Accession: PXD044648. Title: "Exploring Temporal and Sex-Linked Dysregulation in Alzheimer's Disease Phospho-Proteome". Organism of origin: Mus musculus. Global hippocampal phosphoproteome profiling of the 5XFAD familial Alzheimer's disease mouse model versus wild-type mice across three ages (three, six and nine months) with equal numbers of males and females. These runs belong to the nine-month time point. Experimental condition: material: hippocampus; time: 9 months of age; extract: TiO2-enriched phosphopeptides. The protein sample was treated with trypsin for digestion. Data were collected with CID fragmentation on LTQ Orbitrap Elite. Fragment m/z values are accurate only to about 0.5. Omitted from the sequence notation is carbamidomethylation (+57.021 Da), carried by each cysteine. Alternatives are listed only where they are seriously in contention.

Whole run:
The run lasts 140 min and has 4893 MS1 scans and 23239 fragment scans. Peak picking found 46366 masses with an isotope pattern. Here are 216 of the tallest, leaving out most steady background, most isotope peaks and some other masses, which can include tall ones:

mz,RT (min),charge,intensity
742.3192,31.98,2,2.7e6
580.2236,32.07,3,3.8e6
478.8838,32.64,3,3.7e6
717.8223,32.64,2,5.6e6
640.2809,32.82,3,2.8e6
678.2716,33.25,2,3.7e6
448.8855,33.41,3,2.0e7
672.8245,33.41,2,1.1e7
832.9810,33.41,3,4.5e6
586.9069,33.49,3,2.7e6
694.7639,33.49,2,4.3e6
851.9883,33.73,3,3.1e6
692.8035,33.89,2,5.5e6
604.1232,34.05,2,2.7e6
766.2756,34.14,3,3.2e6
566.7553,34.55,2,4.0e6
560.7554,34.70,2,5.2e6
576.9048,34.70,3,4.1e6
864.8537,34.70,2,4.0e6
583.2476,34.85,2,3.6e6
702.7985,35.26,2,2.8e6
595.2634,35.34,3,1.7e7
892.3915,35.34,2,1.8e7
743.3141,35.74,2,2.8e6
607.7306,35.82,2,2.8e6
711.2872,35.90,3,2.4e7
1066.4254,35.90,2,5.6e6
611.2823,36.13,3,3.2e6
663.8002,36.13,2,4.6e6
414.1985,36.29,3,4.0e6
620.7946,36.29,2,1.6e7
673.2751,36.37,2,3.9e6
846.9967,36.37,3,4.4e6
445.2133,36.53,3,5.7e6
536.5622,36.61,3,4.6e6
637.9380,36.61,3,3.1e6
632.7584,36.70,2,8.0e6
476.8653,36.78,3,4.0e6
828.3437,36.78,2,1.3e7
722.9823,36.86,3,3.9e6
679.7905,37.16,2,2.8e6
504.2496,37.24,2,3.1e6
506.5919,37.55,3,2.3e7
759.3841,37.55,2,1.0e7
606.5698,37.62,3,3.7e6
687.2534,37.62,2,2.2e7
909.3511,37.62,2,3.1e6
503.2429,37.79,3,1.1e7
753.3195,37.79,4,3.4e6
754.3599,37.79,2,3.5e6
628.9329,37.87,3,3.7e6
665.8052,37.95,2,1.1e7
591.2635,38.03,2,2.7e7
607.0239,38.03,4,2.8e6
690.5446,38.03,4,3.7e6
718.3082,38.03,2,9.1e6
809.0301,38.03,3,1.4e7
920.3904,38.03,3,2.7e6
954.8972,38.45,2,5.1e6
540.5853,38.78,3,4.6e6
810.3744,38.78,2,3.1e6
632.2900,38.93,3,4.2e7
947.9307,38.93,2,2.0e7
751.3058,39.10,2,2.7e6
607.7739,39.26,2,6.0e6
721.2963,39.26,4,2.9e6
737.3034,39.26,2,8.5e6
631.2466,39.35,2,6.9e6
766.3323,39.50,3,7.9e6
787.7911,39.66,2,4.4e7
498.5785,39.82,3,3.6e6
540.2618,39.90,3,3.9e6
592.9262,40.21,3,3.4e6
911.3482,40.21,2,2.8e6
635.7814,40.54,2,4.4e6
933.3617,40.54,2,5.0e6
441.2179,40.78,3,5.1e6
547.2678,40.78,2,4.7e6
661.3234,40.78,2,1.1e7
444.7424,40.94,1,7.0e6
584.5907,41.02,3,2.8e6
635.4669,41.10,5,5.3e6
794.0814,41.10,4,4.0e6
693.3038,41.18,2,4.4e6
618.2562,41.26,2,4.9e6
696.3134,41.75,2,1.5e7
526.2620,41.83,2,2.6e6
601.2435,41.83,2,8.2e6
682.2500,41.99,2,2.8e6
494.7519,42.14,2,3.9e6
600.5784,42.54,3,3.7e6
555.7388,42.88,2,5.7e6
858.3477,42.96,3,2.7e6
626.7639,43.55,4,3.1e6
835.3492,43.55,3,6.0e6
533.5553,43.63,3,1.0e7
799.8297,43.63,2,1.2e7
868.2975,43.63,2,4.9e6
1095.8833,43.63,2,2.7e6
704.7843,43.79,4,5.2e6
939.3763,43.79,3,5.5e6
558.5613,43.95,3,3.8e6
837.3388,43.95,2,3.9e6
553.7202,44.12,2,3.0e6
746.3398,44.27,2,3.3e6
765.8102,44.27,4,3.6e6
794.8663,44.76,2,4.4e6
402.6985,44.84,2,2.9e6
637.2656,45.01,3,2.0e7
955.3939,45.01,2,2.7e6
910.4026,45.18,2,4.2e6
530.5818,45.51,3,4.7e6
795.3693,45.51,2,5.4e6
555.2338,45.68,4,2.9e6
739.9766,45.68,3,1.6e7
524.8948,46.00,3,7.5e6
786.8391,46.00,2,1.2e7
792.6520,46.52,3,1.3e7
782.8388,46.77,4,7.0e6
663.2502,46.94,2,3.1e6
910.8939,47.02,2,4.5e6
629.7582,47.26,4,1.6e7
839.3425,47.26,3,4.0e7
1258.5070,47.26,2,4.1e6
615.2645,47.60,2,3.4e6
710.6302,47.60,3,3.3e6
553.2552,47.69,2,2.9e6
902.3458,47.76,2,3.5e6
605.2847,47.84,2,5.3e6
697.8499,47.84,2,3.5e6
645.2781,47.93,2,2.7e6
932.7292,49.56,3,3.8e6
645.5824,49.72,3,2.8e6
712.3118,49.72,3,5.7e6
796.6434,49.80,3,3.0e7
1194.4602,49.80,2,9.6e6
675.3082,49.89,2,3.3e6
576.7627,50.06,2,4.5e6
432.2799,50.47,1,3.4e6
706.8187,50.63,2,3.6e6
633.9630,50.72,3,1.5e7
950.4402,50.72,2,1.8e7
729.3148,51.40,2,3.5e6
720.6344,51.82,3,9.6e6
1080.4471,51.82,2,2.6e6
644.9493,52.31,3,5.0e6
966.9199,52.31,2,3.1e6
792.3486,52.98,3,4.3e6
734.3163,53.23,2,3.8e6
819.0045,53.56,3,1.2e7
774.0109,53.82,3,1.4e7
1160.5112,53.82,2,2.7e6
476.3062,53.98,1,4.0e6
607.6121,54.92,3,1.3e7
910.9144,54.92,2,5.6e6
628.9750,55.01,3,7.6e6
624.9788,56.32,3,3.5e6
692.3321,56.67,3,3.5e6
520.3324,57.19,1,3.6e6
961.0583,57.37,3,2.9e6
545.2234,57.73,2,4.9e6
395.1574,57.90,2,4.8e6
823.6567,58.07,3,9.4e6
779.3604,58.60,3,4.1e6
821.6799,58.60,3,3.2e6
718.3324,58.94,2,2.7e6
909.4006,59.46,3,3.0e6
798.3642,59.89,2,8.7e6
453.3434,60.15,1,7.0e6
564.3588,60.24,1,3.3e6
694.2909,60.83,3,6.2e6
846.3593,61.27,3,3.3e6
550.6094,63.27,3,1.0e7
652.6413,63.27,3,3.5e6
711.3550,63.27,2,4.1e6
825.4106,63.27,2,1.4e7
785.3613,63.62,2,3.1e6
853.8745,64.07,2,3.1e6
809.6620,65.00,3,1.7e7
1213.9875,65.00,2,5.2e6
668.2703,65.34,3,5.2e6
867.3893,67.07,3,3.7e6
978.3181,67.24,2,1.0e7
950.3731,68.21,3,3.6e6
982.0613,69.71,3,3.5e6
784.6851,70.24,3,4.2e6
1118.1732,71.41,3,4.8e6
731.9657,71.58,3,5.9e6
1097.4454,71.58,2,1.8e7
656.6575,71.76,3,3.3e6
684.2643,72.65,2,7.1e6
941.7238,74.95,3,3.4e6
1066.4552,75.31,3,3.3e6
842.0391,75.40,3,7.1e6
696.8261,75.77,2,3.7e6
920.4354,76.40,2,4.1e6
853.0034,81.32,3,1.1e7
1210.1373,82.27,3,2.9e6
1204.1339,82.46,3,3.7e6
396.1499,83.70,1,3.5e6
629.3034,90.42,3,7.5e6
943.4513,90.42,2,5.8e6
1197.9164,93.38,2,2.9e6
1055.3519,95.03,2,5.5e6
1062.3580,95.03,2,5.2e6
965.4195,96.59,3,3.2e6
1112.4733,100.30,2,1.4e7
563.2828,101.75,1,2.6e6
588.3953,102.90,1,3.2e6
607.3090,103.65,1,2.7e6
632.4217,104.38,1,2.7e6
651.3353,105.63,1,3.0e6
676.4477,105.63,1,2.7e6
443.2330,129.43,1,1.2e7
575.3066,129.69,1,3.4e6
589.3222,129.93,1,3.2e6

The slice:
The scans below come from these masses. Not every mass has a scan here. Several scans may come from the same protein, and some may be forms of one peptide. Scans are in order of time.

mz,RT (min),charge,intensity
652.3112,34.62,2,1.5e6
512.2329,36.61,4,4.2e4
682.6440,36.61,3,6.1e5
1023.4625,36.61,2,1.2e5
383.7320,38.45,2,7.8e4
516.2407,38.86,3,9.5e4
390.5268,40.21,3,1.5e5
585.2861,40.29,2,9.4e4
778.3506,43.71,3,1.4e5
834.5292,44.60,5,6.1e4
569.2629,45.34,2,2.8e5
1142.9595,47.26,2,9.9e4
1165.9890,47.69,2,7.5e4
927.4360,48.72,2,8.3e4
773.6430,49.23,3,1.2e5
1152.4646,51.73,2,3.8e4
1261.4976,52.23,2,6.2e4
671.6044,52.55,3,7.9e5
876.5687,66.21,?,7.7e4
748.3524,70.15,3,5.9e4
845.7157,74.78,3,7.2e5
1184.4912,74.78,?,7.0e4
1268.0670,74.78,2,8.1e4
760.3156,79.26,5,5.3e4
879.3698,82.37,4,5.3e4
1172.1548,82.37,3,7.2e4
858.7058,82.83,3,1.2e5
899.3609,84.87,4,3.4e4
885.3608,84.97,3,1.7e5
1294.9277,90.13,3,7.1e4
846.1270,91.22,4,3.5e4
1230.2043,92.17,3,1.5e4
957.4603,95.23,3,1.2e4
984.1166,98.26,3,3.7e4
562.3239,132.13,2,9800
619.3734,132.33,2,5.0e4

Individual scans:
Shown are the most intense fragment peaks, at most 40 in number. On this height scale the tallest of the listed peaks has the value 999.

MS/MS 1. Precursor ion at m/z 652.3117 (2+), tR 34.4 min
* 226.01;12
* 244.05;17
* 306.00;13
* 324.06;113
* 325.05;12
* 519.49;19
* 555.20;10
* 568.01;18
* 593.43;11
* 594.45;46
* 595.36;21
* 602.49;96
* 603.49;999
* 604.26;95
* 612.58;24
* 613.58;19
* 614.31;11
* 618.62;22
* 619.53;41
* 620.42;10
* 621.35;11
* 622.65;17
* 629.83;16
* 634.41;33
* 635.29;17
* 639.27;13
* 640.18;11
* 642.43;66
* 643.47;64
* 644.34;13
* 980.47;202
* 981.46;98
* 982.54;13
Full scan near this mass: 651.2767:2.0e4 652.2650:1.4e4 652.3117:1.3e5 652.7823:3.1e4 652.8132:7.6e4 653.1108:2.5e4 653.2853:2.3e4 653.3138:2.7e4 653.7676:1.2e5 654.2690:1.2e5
Leading candidate: RS[Phospho]PPPSPTTQR
Estimated confidence: toss-up
Protein: Dynamin-3 (Dnm3, Q8BZ98), if the peptide is right
Fragment matches: 602.49: y5, 980.47: y9, 324.06: b2, 226.01: b2-H3PO4, 603.49: prec-H3PO4++, 981.46: y9 13C

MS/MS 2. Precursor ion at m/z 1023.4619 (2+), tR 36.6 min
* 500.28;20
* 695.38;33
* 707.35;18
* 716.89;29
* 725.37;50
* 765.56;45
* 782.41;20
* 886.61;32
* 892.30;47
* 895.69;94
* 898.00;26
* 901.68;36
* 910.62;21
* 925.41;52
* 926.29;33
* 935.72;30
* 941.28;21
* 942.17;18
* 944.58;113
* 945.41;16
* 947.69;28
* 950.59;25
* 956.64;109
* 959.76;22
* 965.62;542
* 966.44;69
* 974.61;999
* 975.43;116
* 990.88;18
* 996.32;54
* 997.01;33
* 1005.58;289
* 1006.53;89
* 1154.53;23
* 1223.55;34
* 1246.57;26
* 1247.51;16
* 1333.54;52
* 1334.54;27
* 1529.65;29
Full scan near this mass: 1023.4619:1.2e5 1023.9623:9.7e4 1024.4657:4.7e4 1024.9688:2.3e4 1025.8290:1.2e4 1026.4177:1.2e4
Leading candidate: GTPSSSPVSPQES[Phospho]PKHESK
Estimated confidence: very likely
Protein: Sorbin and SH3 domain-containing protein 1 (Sorbs1, Q62417)
Fragment matches: 500.28: y4, 725.37: y6, 892.30: y7, 1246.57: y10, 1333.54: y11, 944.58: y17++, 1154.53: b12, 707.35: y6-H2O, 695.38: b8-H2O, 782.41: b9-H2O, 1223.55: b13-H3PO4, 901.68: b18-H3PO4++, 895.69: y17-H3PO4++ or y16++, 974.61: prec-H3PO4++, 1247.51: y10 13C

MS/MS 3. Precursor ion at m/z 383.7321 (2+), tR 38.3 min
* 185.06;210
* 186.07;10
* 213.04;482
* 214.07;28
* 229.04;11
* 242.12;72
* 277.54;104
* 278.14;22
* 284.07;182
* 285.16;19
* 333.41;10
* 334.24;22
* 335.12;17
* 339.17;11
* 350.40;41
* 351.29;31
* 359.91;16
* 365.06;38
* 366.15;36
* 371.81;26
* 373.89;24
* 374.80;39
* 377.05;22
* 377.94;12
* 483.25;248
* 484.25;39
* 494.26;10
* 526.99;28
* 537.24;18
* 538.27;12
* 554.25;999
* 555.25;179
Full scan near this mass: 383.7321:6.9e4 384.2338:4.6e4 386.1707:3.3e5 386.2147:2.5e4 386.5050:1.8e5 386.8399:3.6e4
Leading candidate: IVAPPGGR
Estimated confidence: toss-up
Protein: Dihydropyrimidinase-related protein 2 (Dpysl2, O08553) (or a close relative), if the peptide is right
Fragment matches: 483.25: y5, 242.12: y5++, 554.25: y6, 277.54: y6++, 213.04: b2, 284.07: b3, 185.06: a2, 374.80: prec-H2O++, 484.25: y5 13C, 555.25: y6 13C

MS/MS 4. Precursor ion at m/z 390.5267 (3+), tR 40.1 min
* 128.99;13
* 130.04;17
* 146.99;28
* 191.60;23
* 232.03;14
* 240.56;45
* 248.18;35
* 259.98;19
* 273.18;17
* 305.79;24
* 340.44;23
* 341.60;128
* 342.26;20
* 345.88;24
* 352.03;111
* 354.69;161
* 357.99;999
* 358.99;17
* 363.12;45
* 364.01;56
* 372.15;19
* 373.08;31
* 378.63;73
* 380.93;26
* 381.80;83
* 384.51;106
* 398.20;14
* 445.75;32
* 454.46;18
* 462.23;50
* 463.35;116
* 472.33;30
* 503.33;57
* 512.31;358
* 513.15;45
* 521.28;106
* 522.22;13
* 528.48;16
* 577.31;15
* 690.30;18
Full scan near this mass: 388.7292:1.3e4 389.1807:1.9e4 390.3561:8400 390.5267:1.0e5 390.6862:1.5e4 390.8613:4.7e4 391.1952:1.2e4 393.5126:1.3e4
Leading candidate: RRS[Phospho]LDSLDK
Estimated confidence: very likely
Other contenders: RRS[Phospho]LDSIDK, long shot
The I/L forms fit the peaks equally well.
Protein: Protein furry homolog (Fry, E9Q8I9)
Fragment matches (best match): 146.99: y1, 577.31: y5, 240.56: b3++, 354.69: b5++, 512.31: b8++, 191.60: b3-H3PO4++, 248.18: b4-H3PO4++, 305.79: b5-H3PO4++, 445.75: b7-H2O++, 463.35: b8-H3PO4++, 503.33: b8-H2O++, 357.99: prec-H3PO4+++, 384.51: prec-H2O+++

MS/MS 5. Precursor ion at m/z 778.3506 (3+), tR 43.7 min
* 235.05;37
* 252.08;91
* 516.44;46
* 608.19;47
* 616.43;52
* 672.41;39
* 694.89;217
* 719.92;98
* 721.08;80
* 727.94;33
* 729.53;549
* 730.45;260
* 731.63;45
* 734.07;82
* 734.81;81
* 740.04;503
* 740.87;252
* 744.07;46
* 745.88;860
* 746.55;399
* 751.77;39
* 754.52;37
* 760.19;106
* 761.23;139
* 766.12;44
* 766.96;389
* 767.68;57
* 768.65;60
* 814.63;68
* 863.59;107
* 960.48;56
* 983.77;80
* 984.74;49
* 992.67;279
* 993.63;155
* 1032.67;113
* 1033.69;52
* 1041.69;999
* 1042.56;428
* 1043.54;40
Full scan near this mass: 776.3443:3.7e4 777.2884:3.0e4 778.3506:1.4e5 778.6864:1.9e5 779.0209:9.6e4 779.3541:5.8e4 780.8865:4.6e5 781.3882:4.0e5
Leading candidate: NHPGSDTS[Phospho]PEAEASSGGGGVALKK
Estimated confidence: likely
Other contenders: NHPGSDT[Phospho]SPEAEASSGGGGVALKK, long shot
The doubt is over which residue is modified.
Protein: Large neutral amino acids transporter small subunit 2 (Slc7a8, Q9QXW9)
Fragment matches (best match): 672.41: y7, 960.48: y11, 516.44: y12++, 616.43: y14++, 863.59: y18++, 1041.69: y22++, 694.89: y22+++, 252.08: b2, 608.19: b6, 814.63: y18-H3PO4++, 1032.67: y22-H2O++, 235.05: b2-NH3, 729.53: y8 or y16++, 992.67: y22-H3PO4++ or y21++, 745.88: prec-H3PO4+++

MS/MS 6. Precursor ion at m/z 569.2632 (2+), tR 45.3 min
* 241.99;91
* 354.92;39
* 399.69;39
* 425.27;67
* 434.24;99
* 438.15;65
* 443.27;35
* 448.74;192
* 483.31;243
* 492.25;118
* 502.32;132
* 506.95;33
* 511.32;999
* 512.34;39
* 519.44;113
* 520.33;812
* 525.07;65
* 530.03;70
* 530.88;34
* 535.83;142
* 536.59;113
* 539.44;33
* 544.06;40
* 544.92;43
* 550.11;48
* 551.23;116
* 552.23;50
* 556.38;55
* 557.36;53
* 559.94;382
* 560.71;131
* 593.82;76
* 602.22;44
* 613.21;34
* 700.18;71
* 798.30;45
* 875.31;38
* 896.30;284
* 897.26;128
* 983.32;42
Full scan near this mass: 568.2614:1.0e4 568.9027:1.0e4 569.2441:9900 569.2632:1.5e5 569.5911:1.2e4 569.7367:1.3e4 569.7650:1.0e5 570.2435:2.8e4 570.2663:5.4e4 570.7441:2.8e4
Leading candidate: GPSPVSS[Phospho]EGIK
Estimated confidence: very likely
Other contenders: GPSPVS[Phospho]SEGIK, long shot
The doubt is over which residue is modified.
Protein: Solute carrier family 12 member 5 (Slc12a5, Q91V14)
Fragment matches (best match): 613.21: y5, 700.18: y6, 896.30: y8, 448.74: y8++, 983.32: y9, 492.25: y9++, 241.99: b3, 438.15: b5, 525.07: b6, 602.22: y6-H3PO4, 798.30: y8-H3PO4, 399.69: y8-H3PO4++, 443.27: y9-H3PO4++, 483.31: y9-H2O++, 520.33: prec-H3PO4++, 559.94: prec-H2O++, 897.26: y8 13C

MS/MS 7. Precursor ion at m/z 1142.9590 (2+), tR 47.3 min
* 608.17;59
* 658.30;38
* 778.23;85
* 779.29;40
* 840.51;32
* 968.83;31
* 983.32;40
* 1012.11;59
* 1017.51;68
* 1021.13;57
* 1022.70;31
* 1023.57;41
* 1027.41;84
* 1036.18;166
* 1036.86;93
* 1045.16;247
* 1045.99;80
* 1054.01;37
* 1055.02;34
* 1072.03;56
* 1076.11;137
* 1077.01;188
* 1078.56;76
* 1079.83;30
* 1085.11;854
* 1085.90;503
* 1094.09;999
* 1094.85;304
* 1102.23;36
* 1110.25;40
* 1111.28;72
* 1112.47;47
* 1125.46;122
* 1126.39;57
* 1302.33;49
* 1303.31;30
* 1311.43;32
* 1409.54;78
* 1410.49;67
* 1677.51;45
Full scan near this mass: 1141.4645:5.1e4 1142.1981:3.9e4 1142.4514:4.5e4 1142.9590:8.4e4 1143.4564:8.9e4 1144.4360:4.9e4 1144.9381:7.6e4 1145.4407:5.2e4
Leading candidate: NHPGSDTS[Phospho]PEAEASS[Phospho]GGGGVALK
Estimated confidence: toss-up
Other contenders: NHPGSDTS[Phospho]PEAEAS[Phospho]SGGGGVALK, toss-up
The doubt is over which residue is modified.
Protein: Large neutral amino acids transporter small subunit 2 (Slc7a8, Q9QXW9), if the peptide is right
Fragment matches (best match): 658.30: y8, 983.32: y11, 1409.54: y15, 1677.51: y17, 1017.51: y21++, 608.17: b6, 1102.23: b10, 1302.33: b12, 1311.43: y15-H3PO4, 1036.86: y22-H3PO4++, 1077.01: y22-H2O++, 778.23: b8-H3PO4, 1021.13: b22-H3PO4++, 1094.09: prec-H3PO4++, 779.29: b8-H3PO4 13C, 1303.31: b12 13C, 1410.49: y15 13C

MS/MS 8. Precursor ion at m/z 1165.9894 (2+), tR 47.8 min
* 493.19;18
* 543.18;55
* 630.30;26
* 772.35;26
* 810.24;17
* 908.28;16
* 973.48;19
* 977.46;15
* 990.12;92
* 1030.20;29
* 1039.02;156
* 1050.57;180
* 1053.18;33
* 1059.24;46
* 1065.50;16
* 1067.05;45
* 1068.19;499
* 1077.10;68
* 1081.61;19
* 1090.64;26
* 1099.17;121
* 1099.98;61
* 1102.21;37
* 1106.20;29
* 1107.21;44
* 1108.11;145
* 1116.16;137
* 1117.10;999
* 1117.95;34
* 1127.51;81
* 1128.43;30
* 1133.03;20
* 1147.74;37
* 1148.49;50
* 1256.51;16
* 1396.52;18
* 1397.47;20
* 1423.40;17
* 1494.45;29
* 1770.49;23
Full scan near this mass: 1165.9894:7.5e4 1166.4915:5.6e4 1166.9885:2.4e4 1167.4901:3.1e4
Leading candidate: SS[Phospho]PKEEVAS[Phospho]EPEEAASPTTPK
Estimated confidence: likely
Other contenders: S[Phospho]SPKEEVAS[Phospho]EPEEAASPTTPK, long shot
The doubt is over which residue is modified.
Protein: Nucleolar protein 56 (Nop56, Q9D6Z1)
Fragment matches (best match): 543.18: y5, 630.30: y6, 772.35: y8, 1127.51: y11, 1494.45: y14, 1039.02: y19++, 908.28: b8, 1396.52: y14-H3PO4, 810.24: b8-H3PO4, 977.46: b9-H3PO4, 1106.20: b10-H3PO4, 1770.49: b16-H2O, 990.12: y19-H3PO4++ or y18++, 1117.10: prec-H3PO4++, 1128.43: y11 13C

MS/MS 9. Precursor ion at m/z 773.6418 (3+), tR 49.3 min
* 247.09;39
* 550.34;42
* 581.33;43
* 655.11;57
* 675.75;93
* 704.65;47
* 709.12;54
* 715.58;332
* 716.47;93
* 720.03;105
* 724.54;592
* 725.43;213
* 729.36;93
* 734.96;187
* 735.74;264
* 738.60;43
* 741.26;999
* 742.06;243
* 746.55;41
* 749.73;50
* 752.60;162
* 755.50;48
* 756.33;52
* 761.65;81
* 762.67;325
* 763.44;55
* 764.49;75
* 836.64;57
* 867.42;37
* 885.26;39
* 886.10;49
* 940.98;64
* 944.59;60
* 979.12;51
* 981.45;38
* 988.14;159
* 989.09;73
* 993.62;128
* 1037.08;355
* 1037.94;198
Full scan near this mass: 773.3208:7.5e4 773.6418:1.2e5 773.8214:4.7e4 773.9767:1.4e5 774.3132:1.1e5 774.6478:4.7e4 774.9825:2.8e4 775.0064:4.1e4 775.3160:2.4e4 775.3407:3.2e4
Leading candidate: M[Oxidation]VSSEGSTES[Phospho]EHLEGMEAGQK
Estimated confidence: toss-up
Other contenders: M[Oxidation]VSSEGS[Phospho]TESEHLEGMEAGQK, long shot; M[Oxidation]VSSEGST[Phospho]ESEHLEGMEAGQK, long shot; M[Oxidation]VSS[Phospho]EGSTESEHLEGMEAGQK, long shot
The doubt is over which residue is modified.
Protein: Liprin-alpha-2 (Ppfia2, Q8BSS9)
Fragment matches (best match): 762.67: y13++, 993.62: y18++, 1037.08: y19++, 724.54: y20+++, 247.09: b2, 735.74: b13++, 764.49: y14-H3PO4++, 836.64: y16-H3PO4++, 940.98: y17-H2O++, 988.14: y19-H3PO4++, 741.26: prec-H3PO4+++

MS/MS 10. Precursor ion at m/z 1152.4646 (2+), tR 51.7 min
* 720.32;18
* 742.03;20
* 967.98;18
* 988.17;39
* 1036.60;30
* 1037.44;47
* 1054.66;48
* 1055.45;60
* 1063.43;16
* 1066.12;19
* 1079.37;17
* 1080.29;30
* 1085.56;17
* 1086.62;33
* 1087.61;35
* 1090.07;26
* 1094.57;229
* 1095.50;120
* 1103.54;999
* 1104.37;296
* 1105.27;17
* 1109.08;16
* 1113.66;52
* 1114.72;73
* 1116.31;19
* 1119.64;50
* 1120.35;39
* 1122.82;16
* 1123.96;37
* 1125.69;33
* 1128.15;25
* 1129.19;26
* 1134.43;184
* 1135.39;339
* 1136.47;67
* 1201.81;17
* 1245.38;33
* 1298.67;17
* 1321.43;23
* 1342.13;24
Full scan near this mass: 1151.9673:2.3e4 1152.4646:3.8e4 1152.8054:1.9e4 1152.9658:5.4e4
Leading candidate: MVSSEGSTES[Phospho]EHLEGMEAGQK picked at isotope +1
Estimated confidence: long shot
Other contenders: MVSS[Phospho]EGSTESEHLEGMEAGQK picked at isotope +1, long shot; MVS[Phospho]SEGSTESEHLEGMEAGQK picked at isotope +1, long shot; MVSSEGS[Phospho]TESEHLEGMEAGQK picked at isotope +1, long shot
The doubt is over which residue is modified.
Protein: Liprin-alpha-2 (Ppfia2, Q8BSS9), if the peptide is right
Fragment matches (best match): 720.32: y7, 1086.62: y20++

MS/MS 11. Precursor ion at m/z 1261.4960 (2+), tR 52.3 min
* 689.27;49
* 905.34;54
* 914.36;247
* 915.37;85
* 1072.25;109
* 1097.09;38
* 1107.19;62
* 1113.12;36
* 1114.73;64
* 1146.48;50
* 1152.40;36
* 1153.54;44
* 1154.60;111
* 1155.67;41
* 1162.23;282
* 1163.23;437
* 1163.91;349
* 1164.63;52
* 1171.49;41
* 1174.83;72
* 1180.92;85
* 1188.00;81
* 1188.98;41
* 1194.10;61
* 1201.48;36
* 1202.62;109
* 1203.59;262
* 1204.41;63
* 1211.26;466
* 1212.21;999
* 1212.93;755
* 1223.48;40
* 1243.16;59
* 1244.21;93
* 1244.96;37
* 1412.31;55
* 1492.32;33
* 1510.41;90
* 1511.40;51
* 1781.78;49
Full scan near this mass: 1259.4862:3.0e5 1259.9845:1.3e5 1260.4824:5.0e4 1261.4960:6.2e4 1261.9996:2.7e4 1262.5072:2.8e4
Leading candidate: LPAPQEDT[Phospho]AS[Phospho]EAGT[Phospho]PQGEVQTR
Estimated confidence: likely
Protein: RNA-binding protein Raly (Raly, Q64012), if the peptide is right
Fragment matches: 689.27: y6, 1223.48: y11, 905.34: b9-H3PO4, 1153.54: b10-NH3, 1201.48: b11-H3PO4, 1510.41: b14-H3PO4, 914.36: y8 or b8-H2O, 1212.21: prec-H3PO4++, 1511.40: b14-H3PO4 13C

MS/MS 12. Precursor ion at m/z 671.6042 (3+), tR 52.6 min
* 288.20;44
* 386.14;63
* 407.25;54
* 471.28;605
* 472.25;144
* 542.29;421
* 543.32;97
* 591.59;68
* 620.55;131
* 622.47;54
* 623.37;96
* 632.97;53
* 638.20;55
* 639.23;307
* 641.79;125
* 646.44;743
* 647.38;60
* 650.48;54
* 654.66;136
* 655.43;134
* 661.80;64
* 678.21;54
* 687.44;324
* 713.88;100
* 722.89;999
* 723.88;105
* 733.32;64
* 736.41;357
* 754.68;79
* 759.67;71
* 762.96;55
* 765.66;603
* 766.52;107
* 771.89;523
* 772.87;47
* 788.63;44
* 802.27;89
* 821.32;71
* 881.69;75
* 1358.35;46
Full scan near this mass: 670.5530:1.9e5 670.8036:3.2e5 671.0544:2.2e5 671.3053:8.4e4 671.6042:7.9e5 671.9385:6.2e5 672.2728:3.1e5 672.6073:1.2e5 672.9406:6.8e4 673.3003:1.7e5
Leading candidate: HS[Phospho]SLPTES[Phospho]DEDIAPAQR
Estimated confidence: long shot
Other contenders: HSS[Phospho]LPTES[Phospho]DEDIAPAQR, long shot; HSSLPT[Phospho]ES[Phospho]DEDIAPAQR, long shot; HS[Phospho]SLPT[Phospho]ESDEDIAPAQR, long shot
The doubt is over which residue is modified.
Protein: AP-3 complex subunit delta-1 (Ap3d1, O54774), if the peptide is right
Fragment matches (best match): 471.28: y4, 542.29: y5, 591.59: y10++, 754.68: y13++, 622.47: b10++, 1358.35: b11, 736.41: b12++, 771.89: b13++, 802.27: y14-H2O++, 407.25: b4-H3PO4, 687.44: b12-H3PO4++, 722.89: b13-H3PO4++, 639.23: prec-H3PO4+++, 472.25: y4 13C, 543.32: y5 13C

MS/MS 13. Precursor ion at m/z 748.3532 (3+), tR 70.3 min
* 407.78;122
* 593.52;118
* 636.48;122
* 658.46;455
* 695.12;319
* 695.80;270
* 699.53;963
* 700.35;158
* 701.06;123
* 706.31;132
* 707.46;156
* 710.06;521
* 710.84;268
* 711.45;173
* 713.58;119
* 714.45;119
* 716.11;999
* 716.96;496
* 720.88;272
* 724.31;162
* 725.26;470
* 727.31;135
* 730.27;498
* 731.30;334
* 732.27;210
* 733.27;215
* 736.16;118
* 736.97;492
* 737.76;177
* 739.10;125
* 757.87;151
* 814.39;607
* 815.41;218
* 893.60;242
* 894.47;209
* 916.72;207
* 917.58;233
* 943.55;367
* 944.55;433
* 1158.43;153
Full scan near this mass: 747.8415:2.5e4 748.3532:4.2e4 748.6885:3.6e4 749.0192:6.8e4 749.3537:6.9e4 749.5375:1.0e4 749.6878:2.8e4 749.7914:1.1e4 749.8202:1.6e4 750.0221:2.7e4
Leading candidate: AATITGTLSRIS[Phospho]LNDDEEEK
Estimated confidence: very likely
Protein: Adhesion G protein-coupled receptor B3 (Adgrb3, Q80ZF8)
Fragment matches: 1158.43: y9, 636.48: y10++, 757.87: y12++, 814.39: y13++, 893.60: y15++, 701.06: y18+++, 711.45: b8-H2O, 716.11: prec-H3PO4+++

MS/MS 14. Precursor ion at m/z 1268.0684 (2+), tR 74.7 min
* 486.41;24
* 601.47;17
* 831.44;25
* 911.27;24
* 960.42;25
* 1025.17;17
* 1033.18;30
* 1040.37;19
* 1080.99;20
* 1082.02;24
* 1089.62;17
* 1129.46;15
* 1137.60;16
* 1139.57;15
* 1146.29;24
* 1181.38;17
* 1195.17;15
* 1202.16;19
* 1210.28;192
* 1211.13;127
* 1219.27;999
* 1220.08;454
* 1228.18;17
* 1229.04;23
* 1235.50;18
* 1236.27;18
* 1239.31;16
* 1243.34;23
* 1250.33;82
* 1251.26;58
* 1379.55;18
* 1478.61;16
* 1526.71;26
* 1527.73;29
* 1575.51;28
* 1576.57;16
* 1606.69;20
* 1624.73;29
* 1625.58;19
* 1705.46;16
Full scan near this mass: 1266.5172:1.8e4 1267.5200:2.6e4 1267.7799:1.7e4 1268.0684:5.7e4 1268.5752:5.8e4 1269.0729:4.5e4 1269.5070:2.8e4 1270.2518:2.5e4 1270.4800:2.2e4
Leading candidate: GSYMEVEDNRS[Phospho]QVETEDLILK
Estimated confidence: very likely
Protein: Aquaporin-4 (Aqp4, P55088)
Fragment matches: 486.41: y4, 831.44: y7, 960.42: y8, 1624.73: y13, 911.27: b8, 1575.51: b13, 1082.02: b18++, 1526.71: y13-H3PO4, 1250.33: b11-H3PO4, 1033.18: b18-H3PO4++, 1146.29: b20-H3PO4++, 1219.27: prec-H3PO4++, 1251.26: b11-H3PO4 13C, 1527.73: y13-H3PO4 13C, 1576.57: b13 13C, 1625.58: y13 13C

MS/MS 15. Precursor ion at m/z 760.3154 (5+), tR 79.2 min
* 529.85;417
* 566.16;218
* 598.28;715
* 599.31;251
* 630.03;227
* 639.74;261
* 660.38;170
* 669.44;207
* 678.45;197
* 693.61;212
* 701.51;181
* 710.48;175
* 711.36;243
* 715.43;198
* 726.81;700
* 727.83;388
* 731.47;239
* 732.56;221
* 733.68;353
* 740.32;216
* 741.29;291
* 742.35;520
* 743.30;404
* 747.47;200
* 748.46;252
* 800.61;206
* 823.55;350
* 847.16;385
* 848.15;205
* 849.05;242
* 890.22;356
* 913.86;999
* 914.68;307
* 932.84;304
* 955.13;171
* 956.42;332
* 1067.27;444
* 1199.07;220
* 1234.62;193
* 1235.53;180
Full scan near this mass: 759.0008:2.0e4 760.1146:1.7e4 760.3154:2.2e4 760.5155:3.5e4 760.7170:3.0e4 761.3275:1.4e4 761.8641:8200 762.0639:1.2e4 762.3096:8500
Leading candidate: GVNFAEEPMRS[Phospho]DS[Phospho]ENGEEEEAAEAGAFNAPVINR picked at isotope +1
Estimated confidence: likely
Other contenders: GVNFAEEPMRS[Phospho]DS[Phospho]EN[Deamidated]GEEEEAAEAGAFNAPVINR, long shot
A deamidated peptide is hard to tell from a heavier isotope of the unmodified one.
Protein: cAMP-dependent protein kinase type II-beta regulatory subunit (Prkar2b, P31324), if the peptide is right
Fragment matches (best match): 598.28: y5, 669.44: y6, 529.85: y10++, 630.03: y12++, 747.47: b7, 566.16: b10++, 1199.07: b20++, 1234.62: b21++, 956.42: b17-H3PO4++, 599.31: y5 13C

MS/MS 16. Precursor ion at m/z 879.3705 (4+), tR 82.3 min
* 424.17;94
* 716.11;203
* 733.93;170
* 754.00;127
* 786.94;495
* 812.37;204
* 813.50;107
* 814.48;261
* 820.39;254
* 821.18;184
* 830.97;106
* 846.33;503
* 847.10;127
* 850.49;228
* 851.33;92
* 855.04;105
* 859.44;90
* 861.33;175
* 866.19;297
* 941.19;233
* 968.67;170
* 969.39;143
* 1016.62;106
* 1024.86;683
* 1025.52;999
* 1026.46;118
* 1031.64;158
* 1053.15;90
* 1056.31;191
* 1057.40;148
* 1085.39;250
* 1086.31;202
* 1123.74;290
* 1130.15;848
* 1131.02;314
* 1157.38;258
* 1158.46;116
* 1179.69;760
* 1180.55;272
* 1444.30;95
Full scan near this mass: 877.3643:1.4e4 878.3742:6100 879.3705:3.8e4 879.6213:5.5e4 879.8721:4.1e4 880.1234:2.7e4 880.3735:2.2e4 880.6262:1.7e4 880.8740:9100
Leading candidate: HSAESSTSEDNS[Phospho]PEHPYLPLVTDEDSWYNK
Estimated confidence: likely
Other contenders: HS[Phospho]AESSTSEDNSPEHPYLPLVTDEDSWYNK, long shot
The doubt is over which residue is modified.
Protein: RUN domain-containing protein 3A (Rundc3a, O08576), if the peptide is right
Fragment matches (best match): 424.17: y3, 812.37: y6, 941.19: y7, 1056.31: y8, 1157.38: y9, 733.93: y12++, 968.67: b17++, 1024.86: b18++, 716.11: b19+++, 1130.15: b20++, 1179.69: b21++, 820.39: b22+++, 1123.74: b29+++, 786.94: b21+++ or b8, 855.04: prec-H3PO4++++, 813.50: y6 13C, 1057.40: y8 13C, 1158.46: y9 13C

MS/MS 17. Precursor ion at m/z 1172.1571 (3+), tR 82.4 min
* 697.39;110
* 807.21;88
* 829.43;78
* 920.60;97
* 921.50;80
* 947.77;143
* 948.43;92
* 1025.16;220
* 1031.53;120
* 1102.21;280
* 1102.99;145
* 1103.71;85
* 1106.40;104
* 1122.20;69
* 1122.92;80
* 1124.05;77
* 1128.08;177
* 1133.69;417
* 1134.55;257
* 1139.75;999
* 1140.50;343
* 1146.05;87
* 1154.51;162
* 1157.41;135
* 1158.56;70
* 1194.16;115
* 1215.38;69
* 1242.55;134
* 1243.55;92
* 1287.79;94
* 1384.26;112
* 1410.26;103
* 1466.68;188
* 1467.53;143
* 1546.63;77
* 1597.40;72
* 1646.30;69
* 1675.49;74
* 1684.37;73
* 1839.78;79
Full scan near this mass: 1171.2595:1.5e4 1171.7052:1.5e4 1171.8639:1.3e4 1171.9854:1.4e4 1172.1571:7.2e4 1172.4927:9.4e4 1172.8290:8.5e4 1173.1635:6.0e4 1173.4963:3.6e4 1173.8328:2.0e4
Leading candidate: HSAESSTSEDNS[Phospho]PEHPYLPLVTDEDSWYNK
Estimated confidence: very likely
Protein: RUN domain-containing protein 3A (Rundc3a, O08576)
Fragment matches: 697.39: y5, 1157.41: y9, 1466.68: y12, 1839.78: y15, 920.60: y15++, 1102.21: y18++, 1242.55: y20++, 1031.53: b10, 1675.49: b15, 1287.79: b23++, 1546.63: b27++, 1140.50: y9-NH3, 829.43: b15-H2O++, 1139.75: prec-H3PO4+++, 1158.56: y9 13C, 1467.53: y12 13C

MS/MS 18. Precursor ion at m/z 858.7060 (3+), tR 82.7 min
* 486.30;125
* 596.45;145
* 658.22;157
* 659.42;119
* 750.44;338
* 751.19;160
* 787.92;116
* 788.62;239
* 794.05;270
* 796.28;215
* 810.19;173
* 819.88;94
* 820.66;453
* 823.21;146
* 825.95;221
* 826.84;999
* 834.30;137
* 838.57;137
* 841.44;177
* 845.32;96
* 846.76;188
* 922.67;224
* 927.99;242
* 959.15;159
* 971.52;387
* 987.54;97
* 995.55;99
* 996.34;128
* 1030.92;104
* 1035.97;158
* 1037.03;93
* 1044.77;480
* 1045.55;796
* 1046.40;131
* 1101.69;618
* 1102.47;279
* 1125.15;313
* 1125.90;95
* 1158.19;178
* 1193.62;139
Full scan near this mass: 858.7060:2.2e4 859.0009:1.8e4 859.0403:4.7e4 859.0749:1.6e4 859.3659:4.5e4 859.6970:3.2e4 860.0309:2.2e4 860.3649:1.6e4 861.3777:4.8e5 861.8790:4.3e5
Leading candidate: TSALLFSS[Phospho]DEEDQWNIADSHTK
Estimated confidence: toss-up
Other contenders: TSALLFS[Phospho]SDEEDQWNIADSHTK, long shot; TSALLFSSDEEDQWNIADS[Phospho]HTK, long shot
The doubt is over which residue is modified.
Protein: WASH complex subunit 2 (Washc2, Q6PGL7)
Fragment matches (best match): 658.22: y6, 927.99: y15++, 971.52: y16++, 1044.77: y17++, 1101.69: y18++, 1158.19: y19++, 1193.62: y20++, 486.30: b5, 845.32: b14++, 959.15: b16++, 922.67: y16-H3PO4++, 796.28: b14-H3PO4++ or y20+++

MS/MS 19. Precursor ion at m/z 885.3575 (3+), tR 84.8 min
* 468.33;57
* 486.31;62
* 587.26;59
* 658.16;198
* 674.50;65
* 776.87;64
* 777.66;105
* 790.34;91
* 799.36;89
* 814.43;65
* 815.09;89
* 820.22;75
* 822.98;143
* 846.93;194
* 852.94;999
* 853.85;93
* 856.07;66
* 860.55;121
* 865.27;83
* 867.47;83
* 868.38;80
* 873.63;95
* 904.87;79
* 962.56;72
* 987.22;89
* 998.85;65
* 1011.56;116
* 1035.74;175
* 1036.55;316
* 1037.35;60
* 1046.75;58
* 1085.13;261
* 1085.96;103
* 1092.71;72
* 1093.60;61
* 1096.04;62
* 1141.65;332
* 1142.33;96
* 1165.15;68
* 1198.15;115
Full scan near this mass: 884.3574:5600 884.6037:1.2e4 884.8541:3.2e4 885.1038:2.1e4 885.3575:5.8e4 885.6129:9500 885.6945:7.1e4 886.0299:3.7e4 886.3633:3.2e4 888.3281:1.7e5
Leading candidate: TSALLFS[Phospho]S[Phospho]DEEDQWNIADSHTK
Estimated confidence: toss-up
Other contenders: TSALLFS[Phospho]SDEEDQWNIADS[Phospho]HTK, long shot; TSALLFSS[Phospho]DEEDQWNIADS[Phospho]HTK, long shot; TSALLFS[Phospho]SDEEDQWNIADSHT[Phospho]K, long shot
The doubt is over which residue is modified.
Protein: WASH complex subunit 2 (Washc2, Q6PGL7)
Fragment matches (best match): 587.26: y5, 1011.56: y16++, 1085.13: y17++, 1141.65: y18++, 1198.15: y19++, 799.36: y19+++, 822.98: y20+++, 486.31: b5, 998.85: b16++, 867.47: y8-H2O, 962.56: y16-H3PO4++, 1092.71: y18-H3PO4++, 468.33: b5-H2O, 658.16: y6 or y11++, 852.94: prec-H3PO4+++

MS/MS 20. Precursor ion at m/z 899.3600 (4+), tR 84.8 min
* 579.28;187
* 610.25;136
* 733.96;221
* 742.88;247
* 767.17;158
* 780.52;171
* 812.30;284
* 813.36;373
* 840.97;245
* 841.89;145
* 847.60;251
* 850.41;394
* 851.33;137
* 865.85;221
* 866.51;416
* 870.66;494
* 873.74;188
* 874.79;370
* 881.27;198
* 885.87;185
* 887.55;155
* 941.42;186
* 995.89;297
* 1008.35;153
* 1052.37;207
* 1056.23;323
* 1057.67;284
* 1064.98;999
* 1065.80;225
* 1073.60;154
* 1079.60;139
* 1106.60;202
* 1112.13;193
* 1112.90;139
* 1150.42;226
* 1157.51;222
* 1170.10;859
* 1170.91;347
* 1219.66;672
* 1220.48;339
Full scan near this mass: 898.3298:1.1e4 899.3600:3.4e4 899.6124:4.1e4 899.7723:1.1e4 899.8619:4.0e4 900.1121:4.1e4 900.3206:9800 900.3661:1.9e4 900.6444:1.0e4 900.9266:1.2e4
Leading candidate: HS[Phospho]AESSTSEDNS[Phospho]PEHPYLPLVTDEDSWYNK
Estimated confidence: long shot
Other contenders: HSAES[Phospho]STSEDNS[Phospho]PEHPYLPLVTDEDSWYNK, long shot; HSAESS[Phospho]TSEDNS[Phospho]PEHPYLPLVTDEDSWYNK, long shot; HSAESSTS[Phospho]EDNS[Phospho]PEHPYLPLVTDEDSWYNK, long shot
The doubt is over which residue is modified.
Protein: RUN domain-containing protein 3A (Rundc3a, O08576), if the peptide is right
Fragment matches (best match): 610.25: y4, 812.30: y6, 941.42: y7, 1056.23: y8, 1157.51: y9, 579.28: y9++, 733.96: y12++, 1008.35: b17++, 1064.98: b18++, 1170.10: b20++, 1219.66: b21++, 813.36: b21+++, 1112.13: b28+++, 874.79: prec-H3PO4++++

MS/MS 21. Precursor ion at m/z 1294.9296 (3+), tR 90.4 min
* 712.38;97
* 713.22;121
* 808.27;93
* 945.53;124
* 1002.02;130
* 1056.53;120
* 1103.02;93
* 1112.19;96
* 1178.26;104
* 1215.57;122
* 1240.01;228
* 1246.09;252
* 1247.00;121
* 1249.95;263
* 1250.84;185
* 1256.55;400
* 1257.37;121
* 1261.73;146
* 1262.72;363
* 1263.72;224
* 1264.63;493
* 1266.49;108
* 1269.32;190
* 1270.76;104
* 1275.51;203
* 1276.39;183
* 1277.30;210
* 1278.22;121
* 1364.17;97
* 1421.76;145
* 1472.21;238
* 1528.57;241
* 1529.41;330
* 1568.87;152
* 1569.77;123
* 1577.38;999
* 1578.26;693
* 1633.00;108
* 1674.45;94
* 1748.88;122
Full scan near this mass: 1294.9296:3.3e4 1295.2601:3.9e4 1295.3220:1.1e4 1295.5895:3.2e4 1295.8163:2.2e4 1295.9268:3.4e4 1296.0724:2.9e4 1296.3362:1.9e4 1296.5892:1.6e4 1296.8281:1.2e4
Leading candidate: QEESQQPLTDLSPAGVTVLGAFGDS[Phospho]PTPTPDHEEPR
Estimated confidence: toss-up
Other contenders: QEESQQPLTDLSPAGVTVLGAFGDSPTPT[Phospho]PDHEEPR, long shot; QEESQQPLTDLSPAGVTVLGAFGDSPT[Phospho]PTPDHEEPR, long shot
The doubt is over which residue is modified.
Protein: PILR alpha-associated neural protein (Pianp, Q6P1B3)
Fragment matches (best match): 1275.51: y11, 945.53: y17++, 1002.02: y18++, 1215.57: y23++, 1364.17: y26++, 1421.76: y27++, 1472.21: y28++, 1577.38: y30++, 1748.88: y33++, 712.38: b6-H2O, 713.22: b6-NH3, 1528.57: y29++ or y30-H3PO4++, 1262.72: prec-H3PO4+++, 1276.39: y11 13C

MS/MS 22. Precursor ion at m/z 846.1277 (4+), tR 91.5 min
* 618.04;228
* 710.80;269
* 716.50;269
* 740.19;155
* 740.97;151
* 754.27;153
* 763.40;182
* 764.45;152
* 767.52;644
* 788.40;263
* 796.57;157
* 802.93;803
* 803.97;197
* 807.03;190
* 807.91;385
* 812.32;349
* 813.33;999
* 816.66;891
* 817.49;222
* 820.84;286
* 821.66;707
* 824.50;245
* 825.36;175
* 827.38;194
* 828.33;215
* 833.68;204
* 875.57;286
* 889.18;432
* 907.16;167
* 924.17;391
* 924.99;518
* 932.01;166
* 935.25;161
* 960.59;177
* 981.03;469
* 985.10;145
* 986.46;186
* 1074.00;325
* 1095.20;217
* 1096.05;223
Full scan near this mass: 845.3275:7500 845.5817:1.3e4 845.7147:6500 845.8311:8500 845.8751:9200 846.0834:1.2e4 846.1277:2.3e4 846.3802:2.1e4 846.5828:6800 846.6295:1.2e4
Leading candidate: KVPVPEGLDLDAWINEPPS[Phospho]DSES[Phospho]EDEKPK picked at isotope +1
Estimated confidence: long shot
Other contenders: KVPVPEGLDLDAWINEPPS[Phospho]DS[Phospho]ESEDEKPK picked at isotope +1, long shot; KVPVPEGLDLDAWINEPPSDS[Phospho]ES[Phospho]EDEKPK picked at isotope +1, long shot
The doubt is over which residue is modified.
Protein: AP-3 complex subunit delta-1 (Ap3d1, O54774)
Fragment matches (best match): 802.93: y13++, 924.17: y15++, 981.03: y16++, 1074.00: y17++, 716.50: y17+++, 740.19: y18+++, 618.04: b12++, 767.52: b14++, 824.50: b15++, 889.18: b16++, 875.57: y15-H3PO4++, 932.01: y16-H3PO4++, 986.46: b18++ or y25+++, 821.66: prec-H3PO4++++

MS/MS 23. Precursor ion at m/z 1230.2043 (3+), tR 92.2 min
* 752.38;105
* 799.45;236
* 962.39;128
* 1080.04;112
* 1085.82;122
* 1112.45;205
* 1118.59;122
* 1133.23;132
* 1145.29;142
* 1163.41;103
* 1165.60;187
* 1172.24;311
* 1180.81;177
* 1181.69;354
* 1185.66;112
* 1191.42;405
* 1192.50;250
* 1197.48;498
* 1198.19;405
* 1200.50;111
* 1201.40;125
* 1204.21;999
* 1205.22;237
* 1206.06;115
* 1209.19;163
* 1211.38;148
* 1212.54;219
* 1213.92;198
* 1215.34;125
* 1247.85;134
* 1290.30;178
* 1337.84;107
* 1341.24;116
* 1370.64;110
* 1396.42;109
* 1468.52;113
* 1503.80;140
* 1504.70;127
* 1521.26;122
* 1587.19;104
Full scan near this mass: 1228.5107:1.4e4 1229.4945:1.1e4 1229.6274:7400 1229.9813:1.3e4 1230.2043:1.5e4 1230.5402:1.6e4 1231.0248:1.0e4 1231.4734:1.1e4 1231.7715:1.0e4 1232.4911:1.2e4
Leading candidate: EPSLFHSGDNYPLSDGDWS[Phospho]PLETTYPQAVCPK picked at isotope +1
Estimated confidence: long shot
Other contenders: EPS[Phospho]LFHSGDNYPLSDGDWSPLETTYPQAVCPK picked at isotope +1, long shot; EPSLFHS[Phospho]GDNYPLSDGDWSPLETTYPQAVCPK picked at isotope +1, long shot; EPSLFHSGDNYPLS[Phospho]DGDWSPLETTYPQAVCPK picked at isotope +1, long shot
The doubt is over which residue is modified.
Protein: Phosphatidate phosphatase LPIN2 (Lpin2, Q99PI5), if the peptide is right
Fragment matches (best match): 799.45: y7, 962.39: y8, 1503.80: y13, 752.38: y13++, 1198.19: b21++, 1213.92: b22-H3PO4++, 1396.42: b25-H3PO4++, 1172.24: y21-H3PO4++ or y20++, 1197.48: prec-H3PO4+++, 1504.70: y13 13C

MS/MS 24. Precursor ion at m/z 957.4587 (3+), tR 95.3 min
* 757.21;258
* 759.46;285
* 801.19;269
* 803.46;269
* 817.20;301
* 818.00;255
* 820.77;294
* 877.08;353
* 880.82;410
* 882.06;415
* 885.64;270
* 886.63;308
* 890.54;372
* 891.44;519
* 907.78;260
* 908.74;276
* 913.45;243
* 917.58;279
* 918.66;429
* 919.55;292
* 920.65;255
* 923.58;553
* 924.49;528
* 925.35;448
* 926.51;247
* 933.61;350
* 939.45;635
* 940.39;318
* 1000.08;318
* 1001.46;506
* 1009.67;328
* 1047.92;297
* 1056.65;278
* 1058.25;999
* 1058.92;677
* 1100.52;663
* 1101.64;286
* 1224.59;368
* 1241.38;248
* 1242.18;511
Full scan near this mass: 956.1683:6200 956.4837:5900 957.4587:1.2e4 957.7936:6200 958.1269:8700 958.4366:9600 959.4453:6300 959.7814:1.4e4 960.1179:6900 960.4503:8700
Leading candidate: RLSNGS[Phospho]IDSTDDTSQIVELQELLEK
Estimated confidence: long shot
Other contenders: RLS[Phospho]NGSIDSTDDTSQIVELQELLEK, long shot; RLSNGSIDSTDDTS[Phospho]QIVELQELLEK, long shot; RLSNGSIDS[Phospho]TDDTSQIVELQELLEK, long shot
The doubt is over which residue is modified.
Protein: Liprin-alpha-2 (Ppfia2, Q8BSS9), if the peptide is right
Fragment matches (best match): 759.46: y6, 1001.46: y8, 1100.52: y9, 880.82: y15++, 1000.08: b18++, 1056.65: b19++, 1241.38: b22++, 886.63: b17-H3PO4++, 1101.64: y9 13C

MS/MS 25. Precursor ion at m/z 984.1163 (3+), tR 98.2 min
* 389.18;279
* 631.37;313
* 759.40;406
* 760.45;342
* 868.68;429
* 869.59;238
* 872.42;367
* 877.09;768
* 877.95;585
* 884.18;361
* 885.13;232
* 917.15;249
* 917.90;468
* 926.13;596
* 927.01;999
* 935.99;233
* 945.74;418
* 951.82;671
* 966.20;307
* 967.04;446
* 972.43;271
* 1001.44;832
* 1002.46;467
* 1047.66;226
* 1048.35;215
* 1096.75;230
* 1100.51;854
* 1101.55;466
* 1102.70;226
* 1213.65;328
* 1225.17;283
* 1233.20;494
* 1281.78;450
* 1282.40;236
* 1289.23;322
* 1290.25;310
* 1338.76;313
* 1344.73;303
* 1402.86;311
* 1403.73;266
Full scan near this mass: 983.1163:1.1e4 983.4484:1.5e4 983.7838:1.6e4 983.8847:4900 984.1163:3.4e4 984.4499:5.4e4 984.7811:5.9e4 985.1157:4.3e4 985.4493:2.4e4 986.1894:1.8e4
Leading candidate: RLSNGSIDS[Phospho]TDDTS[Phospho]QIVELQELLEK
Estimated confidence: long shot
Other contenders: RLSNGS[Phospho]IDSTDDTS[Phospho]QIVELQELLEK, long shot; RLS[Phospho]NGSIDSTDDTS[Phospho]QIVELQELLEK, long shot; RLSNGS[Phospho]IDS[Phospho]TDDTSQIVELQELLEK, long shot
The doubt is over which residue is modified.
Protein: Liprin-alpha-2 (Ppfia2, Q8BSS9), if the peptide is right
Fragment matches (best match): 389.18: y3, 631.37: y5, 759.40: y6, 872.42: y7, 1001.44: y8, 1100.51: y9, 1213.65: y10, 926.13: b16++, 1096.75: b19++, 1225.17: b21++, 1281.78: b22++, 1402.86: b24++, 877.09: b16-H3PO4++, 1047.66: b19-H3PO4++, 1289.23: b23-H3PO4++, 917.15: b16-H2O++ or b16-NH3++, 951.82: prec-H3PO4+++, 1002.46: y8 13C, 1101.55: y9 13C

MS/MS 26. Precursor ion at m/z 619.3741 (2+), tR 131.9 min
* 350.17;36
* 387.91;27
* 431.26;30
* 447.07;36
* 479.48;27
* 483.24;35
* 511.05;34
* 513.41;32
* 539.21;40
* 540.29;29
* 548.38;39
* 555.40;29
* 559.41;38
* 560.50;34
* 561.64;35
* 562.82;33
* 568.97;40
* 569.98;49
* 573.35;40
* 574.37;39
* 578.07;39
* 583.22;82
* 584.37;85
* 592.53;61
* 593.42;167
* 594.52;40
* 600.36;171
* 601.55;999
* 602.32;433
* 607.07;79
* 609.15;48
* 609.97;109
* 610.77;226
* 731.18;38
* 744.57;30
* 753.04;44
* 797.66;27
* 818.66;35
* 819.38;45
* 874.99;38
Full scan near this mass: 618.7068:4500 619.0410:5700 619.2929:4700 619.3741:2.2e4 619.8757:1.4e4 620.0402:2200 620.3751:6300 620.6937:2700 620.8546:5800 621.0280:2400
Leading candidate: no peptide assigned

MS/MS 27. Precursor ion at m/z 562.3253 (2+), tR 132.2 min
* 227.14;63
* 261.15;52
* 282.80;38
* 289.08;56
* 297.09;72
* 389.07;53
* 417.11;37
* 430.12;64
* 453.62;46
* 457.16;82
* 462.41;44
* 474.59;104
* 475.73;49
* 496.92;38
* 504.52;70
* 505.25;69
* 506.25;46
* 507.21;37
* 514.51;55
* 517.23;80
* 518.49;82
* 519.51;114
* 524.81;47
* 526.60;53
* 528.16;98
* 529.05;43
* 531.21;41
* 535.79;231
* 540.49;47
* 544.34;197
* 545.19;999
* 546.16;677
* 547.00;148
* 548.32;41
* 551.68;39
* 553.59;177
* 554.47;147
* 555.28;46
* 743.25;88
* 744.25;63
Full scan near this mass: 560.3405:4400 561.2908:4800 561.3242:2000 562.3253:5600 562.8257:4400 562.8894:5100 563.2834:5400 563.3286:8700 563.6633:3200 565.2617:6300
Leading candidate: unidentified

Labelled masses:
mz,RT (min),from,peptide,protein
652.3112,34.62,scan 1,RS[Phospho]PPPSPTTQR (uncertain),"Dnm3, if the peptide is right"
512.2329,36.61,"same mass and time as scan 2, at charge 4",GTPSSSPVSPQES[Phospho]PKHESK,Sorbs1
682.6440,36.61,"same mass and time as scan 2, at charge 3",GTPSSSPVSPQES[Phospho]PKHESK,Sorbs1
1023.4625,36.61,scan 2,GTPSSSPVSPQES[Phospho]PKHESK,Sorbs1
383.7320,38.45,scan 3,IVAPPGGR (uncertain),"Dpysl2 (or a close relative), if the peptide is right"
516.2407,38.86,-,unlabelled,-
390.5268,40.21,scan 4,RRS[Phospho]LDSLDK,Fry
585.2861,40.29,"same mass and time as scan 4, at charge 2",RRS[Phospho]LDSLDK,Fry
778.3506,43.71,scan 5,NHPGSDTS[Phospho]PEAEASSGGGGVALKK (site uncertain),Slc7a8
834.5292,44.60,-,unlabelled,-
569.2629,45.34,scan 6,GPSPVSS[Phospho]EGIK (site uncertain),Slc12a5
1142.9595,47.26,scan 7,NHPGSDTS[Phospho]PEAEASS[Phospho]GGGGVALK (only a guess),"Slc7a8, if the peptide is right"
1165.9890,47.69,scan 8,SS[Phospho]PKEEVAS[Phospho]EPEEAASPTTPK (site uncertain),Nop56
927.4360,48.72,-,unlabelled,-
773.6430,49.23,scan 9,M[Oxidation]VSSEGSTES[Phospho]EHLEGMEAGQK (site uncertain),Ppfia2
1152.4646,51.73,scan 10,MVSSEGSTES[Phospho]EHLEGMEAGQK picked at isotope +1 (only a guess),"Ppfia2, if the peptide is right"
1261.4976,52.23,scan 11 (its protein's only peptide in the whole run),LPAPQEDT[Phospho]AS[Phospho]EAGT[Phospho]PQGEVQTR (uncertain),"Raly, if the peptide is right (rests on one peptide)"
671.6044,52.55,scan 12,HS[Phospho]SLPTES[Phospho]DEDIAPAQR (only a guess),"Ap3d1, if the peptide is right"
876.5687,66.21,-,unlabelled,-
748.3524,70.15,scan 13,AATITGTLSRIS[Phospho]LNDDEEEK,Adgrb3
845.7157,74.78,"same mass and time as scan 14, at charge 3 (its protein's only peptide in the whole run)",GSYMEVEDNRS[Phospho]QVETEDLILK,Aqp4 (rests on one peptide)
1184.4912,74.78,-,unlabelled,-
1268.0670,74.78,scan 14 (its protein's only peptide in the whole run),GSYMEVEDNRS[Phospho]QVETEDLILK,Aqp4 (rests on one peptide)
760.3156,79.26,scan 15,GVNFAEEPMRS[Phospho]DS[Phospho]ENGEEEEAAEAGAFNAPVINR picked at isotope +1 (uncertain),"Prkar2b, if the peptide is right"
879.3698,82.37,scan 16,HSAESSTSEDNS[Phospho]PEHPYLPLVTDEDSWYNK (uncertain),"Rundc3a, if the peptide is right"
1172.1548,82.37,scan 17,HSAESSTSEDNS[Phospho]PEHPYLPLVTDEDSWYNK,Rundc3a
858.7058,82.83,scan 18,TSALLFSS[Phospho]DEEDQWNIADSHTK (site uncertain),Washc2
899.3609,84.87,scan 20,HS[Phospho]AESSTSEDNS[Phospho]PEHPYLPLVTDEDSWYNK (only a guess),"Rundc3a, if the peptide is right"
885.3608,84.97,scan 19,TSALLFS[Phospho]S[Phospho]DEEDQWNIADSHTK (site uncertain),Washc2
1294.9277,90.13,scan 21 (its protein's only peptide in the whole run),QEESQQPLTDLSPAGVTVLGAFGDS[Phospho]PTPTPDHEEPR (site uncertain),Pianp (rests on one peptide)
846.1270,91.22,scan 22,KVPVPEGLDLDAWINEPPS[Phospho]DSES[Phospho]EDEKPK picked at isotope +1 (site uncertain),Ap3d1
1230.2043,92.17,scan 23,EPSLFHSGDNYPLSDGDWS[Phospho]PLETTYPQAVCPK picked at isotope +1 (only a guess),"Lpin2, if the peptide is right"
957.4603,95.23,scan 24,RLSNGS[Phospho]IDSTDDTSQIVELQELLEK (only a guess),"Ppfia2, if the peptide is right"
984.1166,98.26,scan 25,RLSNGSIDS[Phospho]TDDTS[Phospho]QIVELQELLEK (only a guess),"Ppfia2, if the peptide is right"
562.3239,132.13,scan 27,unlabelled,-
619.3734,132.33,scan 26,unlabelled,-